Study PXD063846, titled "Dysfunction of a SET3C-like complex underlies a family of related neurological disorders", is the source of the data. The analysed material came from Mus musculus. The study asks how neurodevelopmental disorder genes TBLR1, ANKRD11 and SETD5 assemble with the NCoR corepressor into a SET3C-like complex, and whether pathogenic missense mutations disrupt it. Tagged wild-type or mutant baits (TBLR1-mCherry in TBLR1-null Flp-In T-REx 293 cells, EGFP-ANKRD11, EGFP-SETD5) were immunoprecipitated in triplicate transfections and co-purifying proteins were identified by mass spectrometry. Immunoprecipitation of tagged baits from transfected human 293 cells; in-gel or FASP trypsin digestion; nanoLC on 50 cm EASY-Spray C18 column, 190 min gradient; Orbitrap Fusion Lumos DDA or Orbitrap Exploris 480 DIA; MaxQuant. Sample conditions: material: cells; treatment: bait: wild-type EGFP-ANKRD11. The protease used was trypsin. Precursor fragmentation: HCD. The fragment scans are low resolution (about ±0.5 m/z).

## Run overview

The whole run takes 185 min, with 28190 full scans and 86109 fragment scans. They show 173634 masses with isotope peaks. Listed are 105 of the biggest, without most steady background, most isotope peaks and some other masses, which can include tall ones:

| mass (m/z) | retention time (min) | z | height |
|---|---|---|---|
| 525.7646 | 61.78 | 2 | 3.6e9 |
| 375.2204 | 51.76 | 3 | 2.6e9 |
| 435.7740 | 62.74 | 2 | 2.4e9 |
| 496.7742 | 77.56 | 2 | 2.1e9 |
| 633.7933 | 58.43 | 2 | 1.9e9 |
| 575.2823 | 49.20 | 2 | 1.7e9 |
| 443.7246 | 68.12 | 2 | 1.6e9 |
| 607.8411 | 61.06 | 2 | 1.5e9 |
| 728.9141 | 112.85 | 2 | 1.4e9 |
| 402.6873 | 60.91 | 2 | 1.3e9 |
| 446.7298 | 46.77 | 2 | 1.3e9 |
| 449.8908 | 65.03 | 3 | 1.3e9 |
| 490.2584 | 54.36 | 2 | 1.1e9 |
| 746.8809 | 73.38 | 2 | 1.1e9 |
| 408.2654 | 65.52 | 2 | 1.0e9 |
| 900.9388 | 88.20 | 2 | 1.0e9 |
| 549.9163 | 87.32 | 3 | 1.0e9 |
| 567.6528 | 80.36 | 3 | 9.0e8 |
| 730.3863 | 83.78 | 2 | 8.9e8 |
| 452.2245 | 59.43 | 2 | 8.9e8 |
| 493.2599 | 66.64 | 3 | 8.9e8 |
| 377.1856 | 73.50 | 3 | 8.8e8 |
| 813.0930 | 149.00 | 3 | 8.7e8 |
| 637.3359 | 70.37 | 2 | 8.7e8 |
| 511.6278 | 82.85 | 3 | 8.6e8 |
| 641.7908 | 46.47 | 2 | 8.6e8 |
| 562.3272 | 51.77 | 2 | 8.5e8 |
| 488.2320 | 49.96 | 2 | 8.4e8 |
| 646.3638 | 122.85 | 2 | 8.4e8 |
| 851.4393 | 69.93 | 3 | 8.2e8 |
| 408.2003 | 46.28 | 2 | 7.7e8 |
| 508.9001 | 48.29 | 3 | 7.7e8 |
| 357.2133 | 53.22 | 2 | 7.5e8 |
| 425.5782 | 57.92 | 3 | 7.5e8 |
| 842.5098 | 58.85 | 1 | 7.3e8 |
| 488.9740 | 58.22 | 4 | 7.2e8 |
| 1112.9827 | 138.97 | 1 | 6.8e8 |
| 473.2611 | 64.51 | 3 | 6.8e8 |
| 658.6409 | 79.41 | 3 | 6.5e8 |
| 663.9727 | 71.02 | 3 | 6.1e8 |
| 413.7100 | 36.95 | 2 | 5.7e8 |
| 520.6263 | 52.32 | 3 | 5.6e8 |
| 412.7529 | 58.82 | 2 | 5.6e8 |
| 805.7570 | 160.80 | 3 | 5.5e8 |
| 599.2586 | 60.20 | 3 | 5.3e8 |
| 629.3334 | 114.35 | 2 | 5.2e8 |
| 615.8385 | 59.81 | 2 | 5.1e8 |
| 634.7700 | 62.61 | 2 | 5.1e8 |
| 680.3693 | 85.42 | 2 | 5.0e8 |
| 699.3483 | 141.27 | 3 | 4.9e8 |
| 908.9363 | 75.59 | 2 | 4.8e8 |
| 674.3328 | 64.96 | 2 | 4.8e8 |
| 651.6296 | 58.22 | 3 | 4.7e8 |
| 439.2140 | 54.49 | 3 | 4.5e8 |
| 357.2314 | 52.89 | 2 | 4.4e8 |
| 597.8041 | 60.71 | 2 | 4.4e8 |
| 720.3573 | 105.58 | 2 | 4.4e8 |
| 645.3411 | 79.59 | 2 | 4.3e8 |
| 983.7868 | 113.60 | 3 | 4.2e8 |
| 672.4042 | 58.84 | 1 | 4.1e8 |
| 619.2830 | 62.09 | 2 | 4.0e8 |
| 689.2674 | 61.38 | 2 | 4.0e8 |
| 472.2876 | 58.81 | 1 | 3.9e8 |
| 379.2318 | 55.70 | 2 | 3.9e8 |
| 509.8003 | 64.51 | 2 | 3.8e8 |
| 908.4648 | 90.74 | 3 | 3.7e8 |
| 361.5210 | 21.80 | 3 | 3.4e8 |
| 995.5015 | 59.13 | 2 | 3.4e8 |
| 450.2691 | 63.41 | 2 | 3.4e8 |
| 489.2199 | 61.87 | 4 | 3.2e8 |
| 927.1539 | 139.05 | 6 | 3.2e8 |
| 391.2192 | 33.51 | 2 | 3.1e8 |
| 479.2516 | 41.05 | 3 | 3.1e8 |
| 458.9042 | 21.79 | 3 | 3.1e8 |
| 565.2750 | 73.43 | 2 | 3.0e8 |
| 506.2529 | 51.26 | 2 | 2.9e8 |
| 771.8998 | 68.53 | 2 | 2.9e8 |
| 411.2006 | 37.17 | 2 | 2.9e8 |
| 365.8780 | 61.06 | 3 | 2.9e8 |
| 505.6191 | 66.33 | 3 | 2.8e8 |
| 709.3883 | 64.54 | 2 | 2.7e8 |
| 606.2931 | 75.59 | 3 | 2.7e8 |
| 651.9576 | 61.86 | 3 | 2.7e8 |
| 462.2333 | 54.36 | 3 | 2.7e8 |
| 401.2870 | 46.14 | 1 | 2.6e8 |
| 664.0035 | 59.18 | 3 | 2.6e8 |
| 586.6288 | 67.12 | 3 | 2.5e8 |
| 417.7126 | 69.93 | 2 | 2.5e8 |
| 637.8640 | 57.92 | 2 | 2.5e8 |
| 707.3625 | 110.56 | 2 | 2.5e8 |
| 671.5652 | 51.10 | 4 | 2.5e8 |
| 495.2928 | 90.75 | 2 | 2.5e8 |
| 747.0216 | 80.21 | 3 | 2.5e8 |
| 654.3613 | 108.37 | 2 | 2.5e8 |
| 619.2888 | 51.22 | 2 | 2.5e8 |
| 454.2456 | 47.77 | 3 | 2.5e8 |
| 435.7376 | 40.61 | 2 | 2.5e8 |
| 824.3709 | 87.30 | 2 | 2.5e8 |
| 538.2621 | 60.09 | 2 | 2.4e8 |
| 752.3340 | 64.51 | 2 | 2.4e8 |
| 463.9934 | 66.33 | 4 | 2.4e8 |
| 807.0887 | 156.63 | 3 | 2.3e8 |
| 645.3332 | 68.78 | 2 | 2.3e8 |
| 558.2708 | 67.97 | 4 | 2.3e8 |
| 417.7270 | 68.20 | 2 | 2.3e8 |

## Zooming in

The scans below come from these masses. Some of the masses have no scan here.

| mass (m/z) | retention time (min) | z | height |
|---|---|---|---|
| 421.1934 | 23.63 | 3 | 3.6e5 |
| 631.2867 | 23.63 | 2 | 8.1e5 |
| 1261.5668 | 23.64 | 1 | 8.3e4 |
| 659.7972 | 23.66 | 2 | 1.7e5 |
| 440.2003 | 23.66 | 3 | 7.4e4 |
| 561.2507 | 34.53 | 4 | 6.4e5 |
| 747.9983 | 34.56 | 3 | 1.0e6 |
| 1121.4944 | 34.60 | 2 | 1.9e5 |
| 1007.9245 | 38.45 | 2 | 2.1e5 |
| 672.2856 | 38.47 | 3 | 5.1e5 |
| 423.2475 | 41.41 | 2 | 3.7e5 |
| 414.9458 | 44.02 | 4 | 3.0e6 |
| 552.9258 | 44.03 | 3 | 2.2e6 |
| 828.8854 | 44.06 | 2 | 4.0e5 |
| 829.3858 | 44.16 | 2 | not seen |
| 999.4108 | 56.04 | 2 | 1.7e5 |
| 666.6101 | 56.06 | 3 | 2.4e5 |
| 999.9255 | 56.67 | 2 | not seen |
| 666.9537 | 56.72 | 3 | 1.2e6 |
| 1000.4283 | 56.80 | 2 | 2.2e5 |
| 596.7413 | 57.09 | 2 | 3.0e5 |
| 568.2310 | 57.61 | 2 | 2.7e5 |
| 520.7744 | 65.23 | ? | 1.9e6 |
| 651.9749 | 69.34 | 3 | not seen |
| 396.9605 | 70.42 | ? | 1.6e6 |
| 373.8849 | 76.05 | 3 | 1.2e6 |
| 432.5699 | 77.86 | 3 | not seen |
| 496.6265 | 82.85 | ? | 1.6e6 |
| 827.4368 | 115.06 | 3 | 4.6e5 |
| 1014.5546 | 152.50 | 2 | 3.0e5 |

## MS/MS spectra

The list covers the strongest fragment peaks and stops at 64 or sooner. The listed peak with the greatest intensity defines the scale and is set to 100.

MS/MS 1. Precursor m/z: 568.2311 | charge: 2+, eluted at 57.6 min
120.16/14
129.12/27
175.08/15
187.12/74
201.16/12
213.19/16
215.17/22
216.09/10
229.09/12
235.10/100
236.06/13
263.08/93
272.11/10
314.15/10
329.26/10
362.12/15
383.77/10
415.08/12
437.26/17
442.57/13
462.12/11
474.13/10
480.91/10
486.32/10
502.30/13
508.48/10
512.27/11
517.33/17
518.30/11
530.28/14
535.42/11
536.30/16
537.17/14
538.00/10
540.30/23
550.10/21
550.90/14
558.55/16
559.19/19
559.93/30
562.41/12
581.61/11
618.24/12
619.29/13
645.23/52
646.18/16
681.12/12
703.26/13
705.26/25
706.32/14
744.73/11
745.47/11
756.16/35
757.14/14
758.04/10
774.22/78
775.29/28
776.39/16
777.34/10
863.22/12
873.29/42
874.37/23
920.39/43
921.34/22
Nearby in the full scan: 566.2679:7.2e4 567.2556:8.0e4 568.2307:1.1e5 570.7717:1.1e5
Rank 1: DFVEDDTTHG (prob. 99%)
Peak annotations: 235.10 a2, 263.08 b2, 774.22 y7, 645.23 y6, 873.29 y8, 775.29 y7 M+1, 874.37 y8 M+1, 559.19 precursor-18^2+, 437.26 y8^2+, 213.19 y2, 646.18 y6 M+1, 362.12 b3, 530.28 y5, 120.16 immonium F, 703.26 b6-18, 415.08 y4, 314.15 y3

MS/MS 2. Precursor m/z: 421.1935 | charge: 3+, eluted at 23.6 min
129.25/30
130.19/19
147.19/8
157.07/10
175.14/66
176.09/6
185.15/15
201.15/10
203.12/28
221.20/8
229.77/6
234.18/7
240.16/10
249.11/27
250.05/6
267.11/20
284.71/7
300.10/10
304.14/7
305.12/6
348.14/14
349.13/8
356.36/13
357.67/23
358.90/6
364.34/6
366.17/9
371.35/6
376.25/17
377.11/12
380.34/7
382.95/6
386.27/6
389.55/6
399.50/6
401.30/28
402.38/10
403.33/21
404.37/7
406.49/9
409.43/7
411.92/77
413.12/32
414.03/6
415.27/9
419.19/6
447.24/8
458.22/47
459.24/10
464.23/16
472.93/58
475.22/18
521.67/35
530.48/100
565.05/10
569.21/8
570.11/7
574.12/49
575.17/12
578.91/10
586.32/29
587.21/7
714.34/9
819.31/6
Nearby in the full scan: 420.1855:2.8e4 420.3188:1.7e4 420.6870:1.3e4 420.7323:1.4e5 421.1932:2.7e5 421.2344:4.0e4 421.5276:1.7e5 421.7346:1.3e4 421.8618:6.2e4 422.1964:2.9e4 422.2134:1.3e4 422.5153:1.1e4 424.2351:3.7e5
Rank 1: DSDTEKQGPER (prob. 99%)
Peak annotations: 530.48 y9^2+, 175.14 y1, 472.93 y8^2+, 574.12 y10^2+, 458.22 y4, 586.32 y5, 203.12 b2, 401.30 y3, 357.67 y6^2+, 185.15 b2-18, 459.24 y4 M+1, 300.10 b3-18, 402.38 y3 M+1, 714.34 y6, 415.27 precursor-18^3+, 587.21 y5 M+1, 304.14 y2, 284.71 y5-18^2+, 419.19 b4, 229.77 y4^2+

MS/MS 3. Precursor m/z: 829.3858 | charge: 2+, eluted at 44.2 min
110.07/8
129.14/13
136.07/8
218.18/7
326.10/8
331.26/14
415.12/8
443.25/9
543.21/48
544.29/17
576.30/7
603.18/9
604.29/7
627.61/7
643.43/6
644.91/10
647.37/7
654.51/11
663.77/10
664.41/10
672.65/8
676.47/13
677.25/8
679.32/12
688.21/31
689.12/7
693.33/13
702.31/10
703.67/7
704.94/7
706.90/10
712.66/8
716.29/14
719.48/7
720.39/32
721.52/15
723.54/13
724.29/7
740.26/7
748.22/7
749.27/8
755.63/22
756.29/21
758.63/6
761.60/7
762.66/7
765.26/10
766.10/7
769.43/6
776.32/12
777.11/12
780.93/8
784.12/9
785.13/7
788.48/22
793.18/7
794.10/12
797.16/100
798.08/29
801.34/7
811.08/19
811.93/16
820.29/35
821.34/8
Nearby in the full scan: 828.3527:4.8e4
Rank 1: FASHC[+57.0215]LM[+15.9949]NHPDLAK as its M+1 isotope (prob. 99%)
Peak annotations: 543.21 y5, 820.29 precursor-18^2+, 688.21 a6, 544.29 y5 M+1, 716.29 b6, 331.26 y3, 129.14 y1-18, 676.47 y11^2+, 776.32 y7-18, 443.25 b4, 603.18 b5, 110.07 immonium H, 415.12 a4, 218.18 y2

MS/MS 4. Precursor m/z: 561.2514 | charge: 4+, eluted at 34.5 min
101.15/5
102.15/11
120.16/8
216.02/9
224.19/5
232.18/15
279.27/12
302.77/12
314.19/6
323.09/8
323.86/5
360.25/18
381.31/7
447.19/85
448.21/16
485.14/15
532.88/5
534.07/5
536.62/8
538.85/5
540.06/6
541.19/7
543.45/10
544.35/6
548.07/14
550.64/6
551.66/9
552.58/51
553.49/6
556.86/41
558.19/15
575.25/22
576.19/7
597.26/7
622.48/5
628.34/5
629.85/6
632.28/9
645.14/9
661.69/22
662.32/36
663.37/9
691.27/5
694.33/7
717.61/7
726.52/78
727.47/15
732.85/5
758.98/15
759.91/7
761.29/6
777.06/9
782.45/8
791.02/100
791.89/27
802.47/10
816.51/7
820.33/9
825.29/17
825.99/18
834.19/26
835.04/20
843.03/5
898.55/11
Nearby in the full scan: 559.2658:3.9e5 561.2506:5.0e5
Rank 1: ARQEFEERM[+15.9949]EEESQSQGR (prob. 99%)
Peak annotations: 791.02 b12^2+, 447.19 y4, 726.52 b11^2+, 662.32 y6, 834.19 b13^2+, 661.69 b10^2+, 575.25 y5, 360.25 y3, 825.29 b13-18^2+, 448.21 y4 M+1, 485.14 b4, 232.18 y2, 558.19 y5-17, 898.55 b14^2+, 663.37 y6 M+1, 632.28 b5, 120.16 immonium F, 597.26 b9^2+, 381.31 b6^2+, 576.19 y5 M+1, 761.29 b6, 224.19 y4^2+

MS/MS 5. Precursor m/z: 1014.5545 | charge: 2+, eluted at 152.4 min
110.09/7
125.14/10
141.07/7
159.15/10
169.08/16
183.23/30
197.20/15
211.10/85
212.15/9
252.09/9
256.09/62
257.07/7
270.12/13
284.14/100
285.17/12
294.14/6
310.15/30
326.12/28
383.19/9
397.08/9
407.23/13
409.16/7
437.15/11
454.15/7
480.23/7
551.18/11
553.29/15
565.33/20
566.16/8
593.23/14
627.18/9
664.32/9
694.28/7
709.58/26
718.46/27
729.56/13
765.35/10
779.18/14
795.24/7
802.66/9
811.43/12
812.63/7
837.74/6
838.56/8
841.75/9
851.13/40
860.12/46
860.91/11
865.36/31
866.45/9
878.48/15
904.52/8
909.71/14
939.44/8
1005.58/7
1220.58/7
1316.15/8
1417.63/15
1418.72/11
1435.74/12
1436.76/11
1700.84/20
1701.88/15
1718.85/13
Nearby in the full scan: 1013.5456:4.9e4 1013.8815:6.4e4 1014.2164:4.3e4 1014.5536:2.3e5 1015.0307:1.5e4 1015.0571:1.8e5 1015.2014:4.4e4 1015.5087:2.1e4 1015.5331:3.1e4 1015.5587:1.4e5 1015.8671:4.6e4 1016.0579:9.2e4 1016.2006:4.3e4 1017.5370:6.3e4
Rank 1: none found

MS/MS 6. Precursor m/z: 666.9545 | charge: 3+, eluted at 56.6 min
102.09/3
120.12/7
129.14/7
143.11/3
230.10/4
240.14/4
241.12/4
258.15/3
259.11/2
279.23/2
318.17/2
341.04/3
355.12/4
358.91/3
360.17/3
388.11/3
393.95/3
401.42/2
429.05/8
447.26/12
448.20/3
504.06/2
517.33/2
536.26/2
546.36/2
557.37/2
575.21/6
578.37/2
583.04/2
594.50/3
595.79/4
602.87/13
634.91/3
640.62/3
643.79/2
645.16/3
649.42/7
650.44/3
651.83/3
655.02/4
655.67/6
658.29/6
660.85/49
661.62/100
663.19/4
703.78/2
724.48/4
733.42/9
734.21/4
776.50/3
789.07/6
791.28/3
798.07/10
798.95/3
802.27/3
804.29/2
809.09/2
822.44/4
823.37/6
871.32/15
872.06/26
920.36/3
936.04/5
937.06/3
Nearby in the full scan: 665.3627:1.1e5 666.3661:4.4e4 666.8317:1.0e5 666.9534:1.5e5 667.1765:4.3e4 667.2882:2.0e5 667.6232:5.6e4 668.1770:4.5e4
Compared with scan 4, the neutral mass is about 243.13 Da lighter. Shared peaks include scan 4's y3, y4 and y5.
Rank 1: QEFEERMEEESQSQGR (prob. 99%)
Peak annotations: 871.32 y14^2+, 447.26 y4, 798.07 y13^2+, 733.42 y12^2+, 429.05 y4-18, 120.12 immonium F, 575.21 y5, 936.04 y15^2+, 230.10 a2, 663.19 b5, 258.15 b2, 360.17 y3, 920.36 y8, 448.20 y4 M+1

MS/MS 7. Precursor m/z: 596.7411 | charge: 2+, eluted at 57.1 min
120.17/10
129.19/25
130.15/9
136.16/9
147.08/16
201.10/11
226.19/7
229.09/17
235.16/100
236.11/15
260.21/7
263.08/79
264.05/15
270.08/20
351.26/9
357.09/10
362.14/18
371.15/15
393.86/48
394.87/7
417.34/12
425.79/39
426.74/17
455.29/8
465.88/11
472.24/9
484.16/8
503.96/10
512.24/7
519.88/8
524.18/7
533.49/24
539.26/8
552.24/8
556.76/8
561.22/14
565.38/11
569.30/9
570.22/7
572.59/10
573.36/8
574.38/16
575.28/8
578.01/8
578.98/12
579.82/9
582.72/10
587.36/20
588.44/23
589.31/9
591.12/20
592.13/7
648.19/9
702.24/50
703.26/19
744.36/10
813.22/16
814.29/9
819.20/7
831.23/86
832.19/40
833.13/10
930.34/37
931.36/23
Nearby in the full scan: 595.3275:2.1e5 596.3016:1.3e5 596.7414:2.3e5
Compared with scan 1, the neutral mass is about 57.02 Da heavier. Recurring here: that scan's b2 and b3. Shifted by that mass: that scan's y2 to 270.08, y3 to 371.15, y4 to 472.24, y5 to 587.36, y6 to 702.24.
Rank 1: DFVEDDTTH[+57.0215]G (prob. 75%)
Peak annotations: 235.16 a2, 831.23 y7, 263.08 b2, 702.24 y6, 832.19 y7 M+1, 930.34 y8, 931.36 y8 M+1, 587.36 y5, 270.08 y2, 362.14 b3, 371.15 y3, 465.88 y8^2+, 120.17 immonium F, 472.24 y4, 539.26 y9^2+

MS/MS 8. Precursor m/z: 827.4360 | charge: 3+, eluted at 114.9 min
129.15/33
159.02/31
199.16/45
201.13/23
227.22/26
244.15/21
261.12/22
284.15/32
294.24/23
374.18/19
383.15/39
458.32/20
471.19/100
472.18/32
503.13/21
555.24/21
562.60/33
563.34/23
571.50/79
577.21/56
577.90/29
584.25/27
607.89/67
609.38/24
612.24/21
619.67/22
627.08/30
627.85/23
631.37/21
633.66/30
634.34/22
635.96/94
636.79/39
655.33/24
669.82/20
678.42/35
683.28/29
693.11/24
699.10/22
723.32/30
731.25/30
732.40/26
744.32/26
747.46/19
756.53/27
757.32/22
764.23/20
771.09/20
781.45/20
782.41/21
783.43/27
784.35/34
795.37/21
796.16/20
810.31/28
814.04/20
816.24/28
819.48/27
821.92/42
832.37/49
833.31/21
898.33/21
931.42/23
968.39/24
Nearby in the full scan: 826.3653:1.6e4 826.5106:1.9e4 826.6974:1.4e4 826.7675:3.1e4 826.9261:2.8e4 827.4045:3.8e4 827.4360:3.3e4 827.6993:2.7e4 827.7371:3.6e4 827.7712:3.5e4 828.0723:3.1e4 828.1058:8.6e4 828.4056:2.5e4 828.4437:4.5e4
Rank 1: ILM[+15.9949]EFNKM[+15.9949]NLPGEVTFLPLNK (prob. 99%)
Peak annotations: 471.19 y4, 607.89 y11^2+, 577.21 b9^2+, 832.37 y7, 199.16 a2, 129.15 y1-18, 472.18 y4 M+1, 731.25 y6, 633.66 b10^2+, 584.25 y5, 227.22 b2, 931.42 y8, 261.12 y2, 795.37 y14^2+, 833.31 y7 M+1, 503.13 b4, 764.23 b6, 374.18 y3 or b3

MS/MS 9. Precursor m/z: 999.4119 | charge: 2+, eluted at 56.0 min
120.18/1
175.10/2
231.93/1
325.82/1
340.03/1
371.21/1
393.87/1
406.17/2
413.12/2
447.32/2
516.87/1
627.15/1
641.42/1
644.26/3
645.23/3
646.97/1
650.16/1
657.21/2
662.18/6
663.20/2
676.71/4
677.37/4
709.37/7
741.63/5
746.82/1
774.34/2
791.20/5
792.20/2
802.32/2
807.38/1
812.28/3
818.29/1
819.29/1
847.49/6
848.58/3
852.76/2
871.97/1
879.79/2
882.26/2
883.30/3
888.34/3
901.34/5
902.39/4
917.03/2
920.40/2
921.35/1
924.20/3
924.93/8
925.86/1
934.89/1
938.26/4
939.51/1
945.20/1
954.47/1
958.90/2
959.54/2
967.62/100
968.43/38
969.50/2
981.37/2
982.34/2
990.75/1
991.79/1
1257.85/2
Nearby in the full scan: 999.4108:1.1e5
Rank 1: [-17.0265]-QEFEERM[+15.9949]EEESQSQGR (prob. 90%)
Peak annotations: 662.18 y6, 791.20 y7, 676.71 y11^2+, 645.23 y6-17, 644.26 y6-18, 920.40 y8, 447.32 y4, 792.20 y7 M+1, 663.20 y6 M+1

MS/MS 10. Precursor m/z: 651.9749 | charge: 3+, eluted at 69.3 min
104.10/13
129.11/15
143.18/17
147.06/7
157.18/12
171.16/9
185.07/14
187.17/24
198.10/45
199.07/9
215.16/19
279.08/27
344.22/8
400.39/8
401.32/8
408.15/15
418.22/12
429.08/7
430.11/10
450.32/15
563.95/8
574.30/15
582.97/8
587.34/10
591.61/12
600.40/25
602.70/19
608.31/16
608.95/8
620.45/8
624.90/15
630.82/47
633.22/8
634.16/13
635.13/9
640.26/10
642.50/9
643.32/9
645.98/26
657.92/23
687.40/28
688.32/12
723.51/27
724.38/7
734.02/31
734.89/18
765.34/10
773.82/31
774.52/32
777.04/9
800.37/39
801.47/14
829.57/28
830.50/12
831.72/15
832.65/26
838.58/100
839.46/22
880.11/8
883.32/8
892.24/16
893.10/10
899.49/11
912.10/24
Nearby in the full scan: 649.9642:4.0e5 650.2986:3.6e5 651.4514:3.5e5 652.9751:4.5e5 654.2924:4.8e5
Rank 1: MM[+15.9949]ETMDQGDVIIRPSSK (prob. 60%); M[+15.9949]METMDQGDVIIRPSSK (prob. 40%)
Peak annotations for the leading candidate: 838.58 y15^2+, 800.37 y7, 773.82 y14^2+, 687.40 y6, 279.08 b2, 723.51 y13^2+, 600.40 y11^2+, 912.10 y16^2+, 657.92 y12^2+, 450.32 y8^2+, 574.30 y5, 129.11 y1-18, 408.15 b3, 801.47 y7 M+1, 634.16 b11^2+, 104.10 immonium M, 688.32 y6 M+1, 418.22 y4, 899.49 y8, 640.26 b5, 883.32 b7, 147.06 y1

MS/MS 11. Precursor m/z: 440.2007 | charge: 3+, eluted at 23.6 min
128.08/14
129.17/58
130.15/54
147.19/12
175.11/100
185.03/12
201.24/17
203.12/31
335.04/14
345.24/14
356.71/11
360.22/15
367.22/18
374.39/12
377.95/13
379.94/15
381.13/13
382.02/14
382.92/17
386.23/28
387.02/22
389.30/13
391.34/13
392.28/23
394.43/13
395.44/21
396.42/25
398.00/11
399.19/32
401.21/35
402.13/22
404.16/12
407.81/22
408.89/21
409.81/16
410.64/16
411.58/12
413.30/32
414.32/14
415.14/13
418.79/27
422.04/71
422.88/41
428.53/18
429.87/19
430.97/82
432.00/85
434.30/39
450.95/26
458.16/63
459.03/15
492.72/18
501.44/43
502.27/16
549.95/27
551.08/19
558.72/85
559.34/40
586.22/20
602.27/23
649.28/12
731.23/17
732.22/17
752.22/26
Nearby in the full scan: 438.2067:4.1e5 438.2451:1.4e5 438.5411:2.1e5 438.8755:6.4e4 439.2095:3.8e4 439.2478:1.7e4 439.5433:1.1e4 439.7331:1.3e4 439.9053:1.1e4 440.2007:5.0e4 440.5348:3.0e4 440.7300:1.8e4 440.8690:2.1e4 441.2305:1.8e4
Against scan 2, the neutral mass is about 57.02 Da heavier. Recurring here: scan 2's b2, y1, y3, y4 and y5. Shifted by that mass, divided by the ion's charge: scan 2's y6^2+ to 386.23, y8^2+ to 501.44, y9^2+ to 558.72, y10^2+ to 602.27.
Rank 1: DSDTEK[+57.0215]QGPER (prob. 85%)
Peak annotations: 175.11 y1, 558.72 y9^2+, 430.97 b7^2+, 458.16 y4, 501.44 y8^2+, 434.30 precursor-18^3+, 401.21 y3, 203.12 b2, 386.23 y6^2+, 450.95 y7^2+ or b8-18^2+, 602.27 y10^2+, 586.22 y5, 459.03 y4 M+1, 185.03 b2-18

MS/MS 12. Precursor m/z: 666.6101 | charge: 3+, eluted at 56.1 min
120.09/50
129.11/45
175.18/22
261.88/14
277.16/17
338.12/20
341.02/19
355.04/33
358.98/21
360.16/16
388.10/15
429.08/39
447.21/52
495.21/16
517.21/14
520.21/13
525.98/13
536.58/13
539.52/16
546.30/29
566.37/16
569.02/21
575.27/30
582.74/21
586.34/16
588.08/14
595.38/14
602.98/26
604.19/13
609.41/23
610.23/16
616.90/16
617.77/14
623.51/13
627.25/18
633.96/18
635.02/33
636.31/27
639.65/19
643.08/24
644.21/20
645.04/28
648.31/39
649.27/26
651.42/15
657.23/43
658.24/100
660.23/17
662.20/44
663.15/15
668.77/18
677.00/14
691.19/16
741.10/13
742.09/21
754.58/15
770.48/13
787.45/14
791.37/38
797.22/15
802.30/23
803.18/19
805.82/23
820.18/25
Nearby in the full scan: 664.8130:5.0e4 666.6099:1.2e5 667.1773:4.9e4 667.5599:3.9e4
Same neutral mass as scan 9, in a different charge state and at about the same time. Shared peaks include that scan's y4, y6, y7 and y11^2+.
Rank 1: [-17.0265]-QEFEERM[+15.9949]EEESQSQGR (prob. 99%)
Peak annotations: 447.21 y4, 120.09 immonium F, 662.20 y6, 791.37 y7, 575.27 y5, 805.82 y13^2+, 802.30 b6, 175.18 y1, 668.77 b10^2+, 360.16 y3 or a3, 388.10 b3, 663.15 y6 M+1, 517.21 b4, 677.00 y11^2+

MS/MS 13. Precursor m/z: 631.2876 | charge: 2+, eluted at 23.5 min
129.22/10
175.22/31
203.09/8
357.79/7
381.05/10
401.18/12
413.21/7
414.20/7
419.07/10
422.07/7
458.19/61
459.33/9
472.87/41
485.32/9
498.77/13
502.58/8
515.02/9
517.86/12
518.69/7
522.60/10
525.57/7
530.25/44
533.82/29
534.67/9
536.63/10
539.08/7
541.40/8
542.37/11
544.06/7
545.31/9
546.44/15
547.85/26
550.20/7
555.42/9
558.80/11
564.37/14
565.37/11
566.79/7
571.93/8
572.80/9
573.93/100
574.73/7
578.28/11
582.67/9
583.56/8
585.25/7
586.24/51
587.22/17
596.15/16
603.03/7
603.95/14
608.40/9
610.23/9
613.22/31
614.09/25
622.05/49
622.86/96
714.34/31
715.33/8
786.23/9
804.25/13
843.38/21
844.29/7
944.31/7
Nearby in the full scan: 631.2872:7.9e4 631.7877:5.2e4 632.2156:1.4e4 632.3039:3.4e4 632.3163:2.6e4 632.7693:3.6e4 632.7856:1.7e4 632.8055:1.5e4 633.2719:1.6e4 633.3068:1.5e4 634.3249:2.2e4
Same neutral mass as scan 2, in a different charge state and at about the same time. Shared peaks include scan 2's y3, y4, y5, y6, y6^2+, y8^2+, y9^2+ and y10^2+.
Rank 1: DSDTEKQGPER (prob. 99%)
Peak annotations: 573.93 y10^2+, 458.19 y4, 586.24 y5, 622.05 precursor-18^2+, 530.25 y9^2+, 472.87 y8^2+, 175.22 y1, 714.34 y6, 843.38 y7, 587.22 y5 M+1, 804.25 b7, 401.18 y3, 419.07 b4, 786.23 b7-18, 459.33 y4 M+1, 715.33 y6 M+1, 203.09 b2, 413.21 y7-18^2+, 357.79 y6^2+, 944.31 y8

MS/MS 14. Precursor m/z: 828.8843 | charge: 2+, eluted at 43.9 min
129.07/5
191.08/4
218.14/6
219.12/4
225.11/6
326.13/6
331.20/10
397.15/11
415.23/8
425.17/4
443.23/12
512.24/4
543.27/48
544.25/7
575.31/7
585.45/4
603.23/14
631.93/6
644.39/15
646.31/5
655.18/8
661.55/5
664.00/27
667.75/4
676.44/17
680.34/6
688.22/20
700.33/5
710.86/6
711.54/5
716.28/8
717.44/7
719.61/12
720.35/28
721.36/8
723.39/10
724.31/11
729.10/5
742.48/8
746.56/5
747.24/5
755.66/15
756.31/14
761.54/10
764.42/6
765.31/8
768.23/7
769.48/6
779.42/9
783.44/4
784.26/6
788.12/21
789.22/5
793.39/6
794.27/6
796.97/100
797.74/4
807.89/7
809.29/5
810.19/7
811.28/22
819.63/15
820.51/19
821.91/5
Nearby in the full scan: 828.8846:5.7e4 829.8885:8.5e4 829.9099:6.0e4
Rank 1: FASHC[+57.0215]LM[+15.9949]NHPDLAK (prob. 99%)
Peak annotations: 543.27 y5, 664.00 b11^2+, 688.22 a6, 676.44 y11^2+, 603.23 b5, 443.23 b4, 331.20 y3, 716.28 b6, 415.23 a4, 575.31 a5, 544.25 y5 M+1, 680.34 y6, 794.27 y7, 218.14 y2, 129.07 y1-18, 425.17 b4-18, 191.08 a2

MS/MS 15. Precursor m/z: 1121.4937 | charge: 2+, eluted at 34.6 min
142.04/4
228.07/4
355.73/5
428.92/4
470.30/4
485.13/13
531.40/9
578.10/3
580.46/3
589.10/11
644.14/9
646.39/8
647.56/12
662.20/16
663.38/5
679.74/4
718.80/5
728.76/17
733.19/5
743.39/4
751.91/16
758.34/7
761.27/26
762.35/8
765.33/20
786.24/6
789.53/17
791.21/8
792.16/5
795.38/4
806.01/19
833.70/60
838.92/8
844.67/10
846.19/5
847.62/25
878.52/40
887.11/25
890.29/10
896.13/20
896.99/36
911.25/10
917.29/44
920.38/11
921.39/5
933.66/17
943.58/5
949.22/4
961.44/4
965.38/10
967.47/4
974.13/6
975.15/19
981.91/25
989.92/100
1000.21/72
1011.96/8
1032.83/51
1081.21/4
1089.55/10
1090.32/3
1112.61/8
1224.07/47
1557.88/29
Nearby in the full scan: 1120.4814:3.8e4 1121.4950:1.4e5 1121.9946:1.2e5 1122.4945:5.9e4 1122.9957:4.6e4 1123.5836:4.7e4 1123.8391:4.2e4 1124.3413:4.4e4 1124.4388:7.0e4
The same neutral mass as scan 4, in a different charge state and at about the same time. The peaks in common include scan 4's b4, b6 and y6.
Rank 1: ARQEFEERM[+15.9949]EEESQSQGR (prob. 99%)
Peak annotations: 761.27 b6, 806.01 y13^2+, 662.20 y6, 485.13 b4, 920.38 y8, 890.29 b7, 644.14 y6-18, 1112.61 precursor-18^2+, 791.21 y7, 762.35 b6 M+1, 663.38 y6 M+1, 733.19 a6, 921.39 y8 M+1, 228.07 b2, 743.39 b6-18

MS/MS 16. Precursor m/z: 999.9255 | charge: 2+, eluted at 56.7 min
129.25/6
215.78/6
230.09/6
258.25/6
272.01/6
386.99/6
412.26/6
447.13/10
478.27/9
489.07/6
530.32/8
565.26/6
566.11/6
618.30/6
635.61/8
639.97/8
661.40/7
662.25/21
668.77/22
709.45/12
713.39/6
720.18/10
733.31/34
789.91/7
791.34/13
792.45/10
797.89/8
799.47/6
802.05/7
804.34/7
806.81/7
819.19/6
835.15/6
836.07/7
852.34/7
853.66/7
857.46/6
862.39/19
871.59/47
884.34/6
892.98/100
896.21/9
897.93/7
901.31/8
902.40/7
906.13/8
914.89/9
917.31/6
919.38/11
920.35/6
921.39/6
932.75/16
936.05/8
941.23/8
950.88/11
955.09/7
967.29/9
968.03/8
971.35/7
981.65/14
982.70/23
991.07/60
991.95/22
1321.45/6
The same neutral mass as scan 6, in a different charge state and at about the same time. Recurring here: scan 6's b2, y4, y12^2+, y13^2+, y14^2+ and y15^2+.
Rank 1: QEFEERMEEESQSQGR (prob. 99%)
Peak annotations: 991.07 precursor-18^2+, 871.59 y14^2+, 733.31 y12^2+, 668.77 y11^2+, 662.25 y6, 862.39 y14-18^2+, 791.34 y7, 447.13 y4, 936.05 y15^2+, 797.89 y13^2+, 230.09 a2, 819.19 b6, 258.25 b2, 386.99 b3-18

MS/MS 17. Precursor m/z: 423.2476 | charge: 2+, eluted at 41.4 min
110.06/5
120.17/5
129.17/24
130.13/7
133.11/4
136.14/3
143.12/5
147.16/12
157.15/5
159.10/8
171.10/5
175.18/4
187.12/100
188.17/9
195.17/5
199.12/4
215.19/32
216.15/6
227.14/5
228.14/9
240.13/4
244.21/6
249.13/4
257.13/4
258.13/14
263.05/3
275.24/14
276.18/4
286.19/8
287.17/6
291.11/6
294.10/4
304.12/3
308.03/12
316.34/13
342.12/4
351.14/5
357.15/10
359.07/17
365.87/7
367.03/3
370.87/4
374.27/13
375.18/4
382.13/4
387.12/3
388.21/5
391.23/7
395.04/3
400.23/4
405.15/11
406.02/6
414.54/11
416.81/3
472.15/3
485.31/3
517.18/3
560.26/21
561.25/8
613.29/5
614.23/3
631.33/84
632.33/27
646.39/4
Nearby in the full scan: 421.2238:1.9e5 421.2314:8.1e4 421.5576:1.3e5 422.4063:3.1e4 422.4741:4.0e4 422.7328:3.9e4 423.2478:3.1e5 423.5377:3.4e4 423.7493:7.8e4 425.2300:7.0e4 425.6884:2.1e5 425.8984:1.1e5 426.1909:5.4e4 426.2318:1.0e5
Rank 1: DVAWVKK (prob. 99%)
Peak annotations: 187.12 a2, 631.33 y5, 215.19 b2, 632.33 y5 M+1, 129.17 y1-18, 560.26 y4, 258.13 a3, 275.24 y2, 374.27 y3, 316.34 y5^2+, 147.16 y1, 414.54 precursor-18^2+, 561.25 y4 M+1, 286.19 b3, 159.10 immonium W, 375.18 y3 M+1, 472.15 b4

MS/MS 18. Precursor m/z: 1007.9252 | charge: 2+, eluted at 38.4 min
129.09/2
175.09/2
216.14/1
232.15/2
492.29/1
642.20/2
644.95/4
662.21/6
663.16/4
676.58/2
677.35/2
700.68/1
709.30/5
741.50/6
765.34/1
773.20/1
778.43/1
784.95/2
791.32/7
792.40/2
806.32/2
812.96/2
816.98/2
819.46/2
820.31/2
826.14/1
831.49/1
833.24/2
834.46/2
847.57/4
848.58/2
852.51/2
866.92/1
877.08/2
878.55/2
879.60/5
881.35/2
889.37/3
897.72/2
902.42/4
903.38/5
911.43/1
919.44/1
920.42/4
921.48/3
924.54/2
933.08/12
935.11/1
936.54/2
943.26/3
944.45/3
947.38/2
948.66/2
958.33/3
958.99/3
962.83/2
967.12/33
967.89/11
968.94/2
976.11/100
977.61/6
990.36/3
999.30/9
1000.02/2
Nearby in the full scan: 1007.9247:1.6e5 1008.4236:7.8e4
Compared with scan 6, the neutral mass is about 15.99 Da heavier. Shared peaks include scan 6's y8. Shifted by that mass, divided by the ion's charge: that scan's y12^2+ to 741.50, y14^2+ to 879.60.
Rank 1: QEFEERM[+15.9949]EEESQSQGR (prob. 99%)
Peak annotations: 741.50 y12^2+, 662.21 y6, 903.38 y8-17, 879.60 y14^2+, 902.42 y8-18, 920.42 y8, 921.48 y8 M+1

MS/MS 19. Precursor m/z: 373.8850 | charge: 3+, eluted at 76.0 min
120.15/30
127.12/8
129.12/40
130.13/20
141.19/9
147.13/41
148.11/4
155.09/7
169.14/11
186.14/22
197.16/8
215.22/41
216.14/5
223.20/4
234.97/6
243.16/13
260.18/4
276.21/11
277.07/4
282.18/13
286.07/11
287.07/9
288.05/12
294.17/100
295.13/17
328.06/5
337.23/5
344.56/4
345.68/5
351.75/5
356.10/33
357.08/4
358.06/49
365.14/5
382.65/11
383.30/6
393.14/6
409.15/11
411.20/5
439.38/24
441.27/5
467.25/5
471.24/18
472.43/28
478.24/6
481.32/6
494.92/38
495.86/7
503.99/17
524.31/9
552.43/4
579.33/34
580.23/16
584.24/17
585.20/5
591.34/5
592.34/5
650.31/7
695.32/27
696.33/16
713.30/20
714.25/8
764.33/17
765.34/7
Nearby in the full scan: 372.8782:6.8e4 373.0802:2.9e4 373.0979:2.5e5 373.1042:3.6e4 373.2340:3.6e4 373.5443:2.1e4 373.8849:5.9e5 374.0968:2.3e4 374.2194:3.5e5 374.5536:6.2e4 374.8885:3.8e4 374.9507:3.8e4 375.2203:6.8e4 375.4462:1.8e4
Rank 1: IELK[+57.0215]GIDFK (prob. 75%)
Peak annotations: 294.17 y2, 147.13 y1, 215.22 a2, 129.12 y1-18, 494.92 y8-18^2+, 579.33 y5, 356.10 b6^2+ or b3, 120.15 immonium F, 439.38 y7^2+, 764.33 y6, 503.99 y8^2+, 580.23 y5 M+1, 243.16 b2, 409.15 y3, 382.65 y6^2+, 276.21 y2-18, 524.31 b4-17, 765.34 y6 M+1

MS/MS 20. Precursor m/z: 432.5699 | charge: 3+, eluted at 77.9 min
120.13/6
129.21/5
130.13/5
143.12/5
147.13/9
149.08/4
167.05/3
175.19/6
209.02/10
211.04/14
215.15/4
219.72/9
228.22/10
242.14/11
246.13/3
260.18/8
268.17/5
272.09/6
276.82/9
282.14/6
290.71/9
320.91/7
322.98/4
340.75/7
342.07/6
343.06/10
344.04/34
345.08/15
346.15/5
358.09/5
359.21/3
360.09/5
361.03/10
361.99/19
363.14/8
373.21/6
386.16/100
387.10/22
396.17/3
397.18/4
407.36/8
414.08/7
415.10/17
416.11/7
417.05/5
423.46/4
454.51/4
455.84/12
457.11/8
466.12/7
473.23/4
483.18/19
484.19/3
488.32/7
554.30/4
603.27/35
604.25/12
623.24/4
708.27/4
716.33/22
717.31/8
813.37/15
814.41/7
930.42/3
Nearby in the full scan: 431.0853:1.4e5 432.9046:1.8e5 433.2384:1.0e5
Rank 1: DRNPPIDDLIK (prob. 99%)
Peak annotations: 386.16 b3, 603.27 y5, 387.10 b3 M+1, 716.33 y6, 483.18 b4, 813.37 y7, 455.84 y8^2+, 604.25 y5 M+1, 242.14 y2-18 or b4^2+, 290.71 b5^2+, 147.13 y1, 407.36 y7^2+, 717.31 y6 M+1, 260.18 y2, 814.41 y7 M+1, 488.32 y4, 466.12 b4-17, 373.21 y3, 272.09 b2, 358.09 a3, 484.19 b4 M+1

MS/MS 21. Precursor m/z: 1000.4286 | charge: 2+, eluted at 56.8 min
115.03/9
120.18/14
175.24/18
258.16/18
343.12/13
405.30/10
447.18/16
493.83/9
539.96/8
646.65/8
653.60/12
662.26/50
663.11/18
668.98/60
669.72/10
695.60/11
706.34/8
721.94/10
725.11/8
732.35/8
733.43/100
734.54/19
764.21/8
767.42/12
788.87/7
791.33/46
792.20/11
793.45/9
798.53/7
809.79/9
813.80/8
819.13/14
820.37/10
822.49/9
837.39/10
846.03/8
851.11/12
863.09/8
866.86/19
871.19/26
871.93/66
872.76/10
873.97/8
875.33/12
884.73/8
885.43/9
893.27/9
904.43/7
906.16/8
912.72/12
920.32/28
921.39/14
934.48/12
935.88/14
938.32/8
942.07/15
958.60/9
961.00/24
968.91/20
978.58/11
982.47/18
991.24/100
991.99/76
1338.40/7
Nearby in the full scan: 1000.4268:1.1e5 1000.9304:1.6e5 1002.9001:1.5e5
Rank 1: QEFEERMEEESQSQGR as its M+1 isotope (prob. 99%)
Peak annotations: 991.24 precursor-18^2+, 733.43 y12^2+, 668.98 y11^2+, 662.26 y6, 791.33 y7, 920.32 y8, 175.24 y1, 258.16 b2, 447.18 y4, 819.13 b6, 935.88 y15^2+, 120.18 immonium F, 921.39 y8 M+1, 343.12 y3-17, 792.20 y7 M+1, 405.30 b3, 788.87 y13-18^2+

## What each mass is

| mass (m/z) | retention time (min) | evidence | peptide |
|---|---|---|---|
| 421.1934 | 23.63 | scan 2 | DSDTEKQGPER |
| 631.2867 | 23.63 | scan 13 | DSDTEKQGPER |
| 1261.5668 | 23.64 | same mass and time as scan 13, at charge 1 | DSDTEKQGPER |
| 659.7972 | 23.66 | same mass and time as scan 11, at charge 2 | DSDTEK[+57.0215]QGPER |
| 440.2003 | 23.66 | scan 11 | DSDTEK[+57.0215]QGPER |
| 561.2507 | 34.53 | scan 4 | ARQEFEERM[+15.9949]EEESQSQGR |
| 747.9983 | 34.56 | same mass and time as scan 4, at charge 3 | ARQEFEERM[+15.9949]EEESQSQGR |
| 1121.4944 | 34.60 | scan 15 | ARQEFEERM[+15.9949]EEESQSQGR |
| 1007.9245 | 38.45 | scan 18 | QEFEERM[+15.9949]EEESQSQGR |
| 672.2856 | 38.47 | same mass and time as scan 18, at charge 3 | QEFEERM[+15.9949]EEESQSQGR |
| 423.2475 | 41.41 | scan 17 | DVAWVKK |
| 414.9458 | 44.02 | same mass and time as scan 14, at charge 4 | FASHC[+57.0215]LM[+15.9949]NHPDLAK |
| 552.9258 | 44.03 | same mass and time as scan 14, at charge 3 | FASHC[+57.0215]LM[+15.9949]NHPDLAK |
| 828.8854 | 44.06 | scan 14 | FASHC[+57.0215]LM[+15.9949]NHPDLAK |
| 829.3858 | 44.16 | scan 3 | FASHC[+57.0215]LM[+15.9949]NHPDLAK as its M+1 isotope |
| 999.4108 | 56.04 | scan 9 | [-17.0265]-QEFEERM[+15.9949]EEESQSQGR |
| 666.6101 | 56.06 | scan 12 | [-17.0265]-QEFEERM[+15.9949]EEESQSQGR |
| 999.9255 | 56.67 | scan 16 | QEFEERMEEESQSQGR |
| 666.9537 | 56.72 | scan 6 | QEFEERMEEESQSQGR |
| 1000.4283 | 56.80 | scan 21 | QEFEERMEEESQSQGR as its M+1 isotope |
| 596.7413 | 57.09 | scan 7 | DFVEDDTTH[+57.0215]G (uncertain) |
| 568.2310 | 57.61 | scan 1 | DFVEDDTTHG |
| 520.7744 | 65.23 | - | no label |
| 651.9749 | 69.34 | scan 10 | MM[+15.9949]ETMDQGDVIIRPSSK (site uncertain) |
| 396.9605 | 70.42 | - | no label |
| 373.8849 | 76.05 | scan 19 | IELK[+57.0215]GIDFK (uncertain) |
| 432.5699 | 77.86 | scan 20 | DRNPPIDDLIK |
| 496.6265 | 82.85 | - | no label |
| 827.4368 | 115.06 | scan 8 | ILM[+15.9949]EFNKM[+15.9949]NLPGEVTFLPLNK |
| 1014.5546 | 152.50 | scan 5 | no label |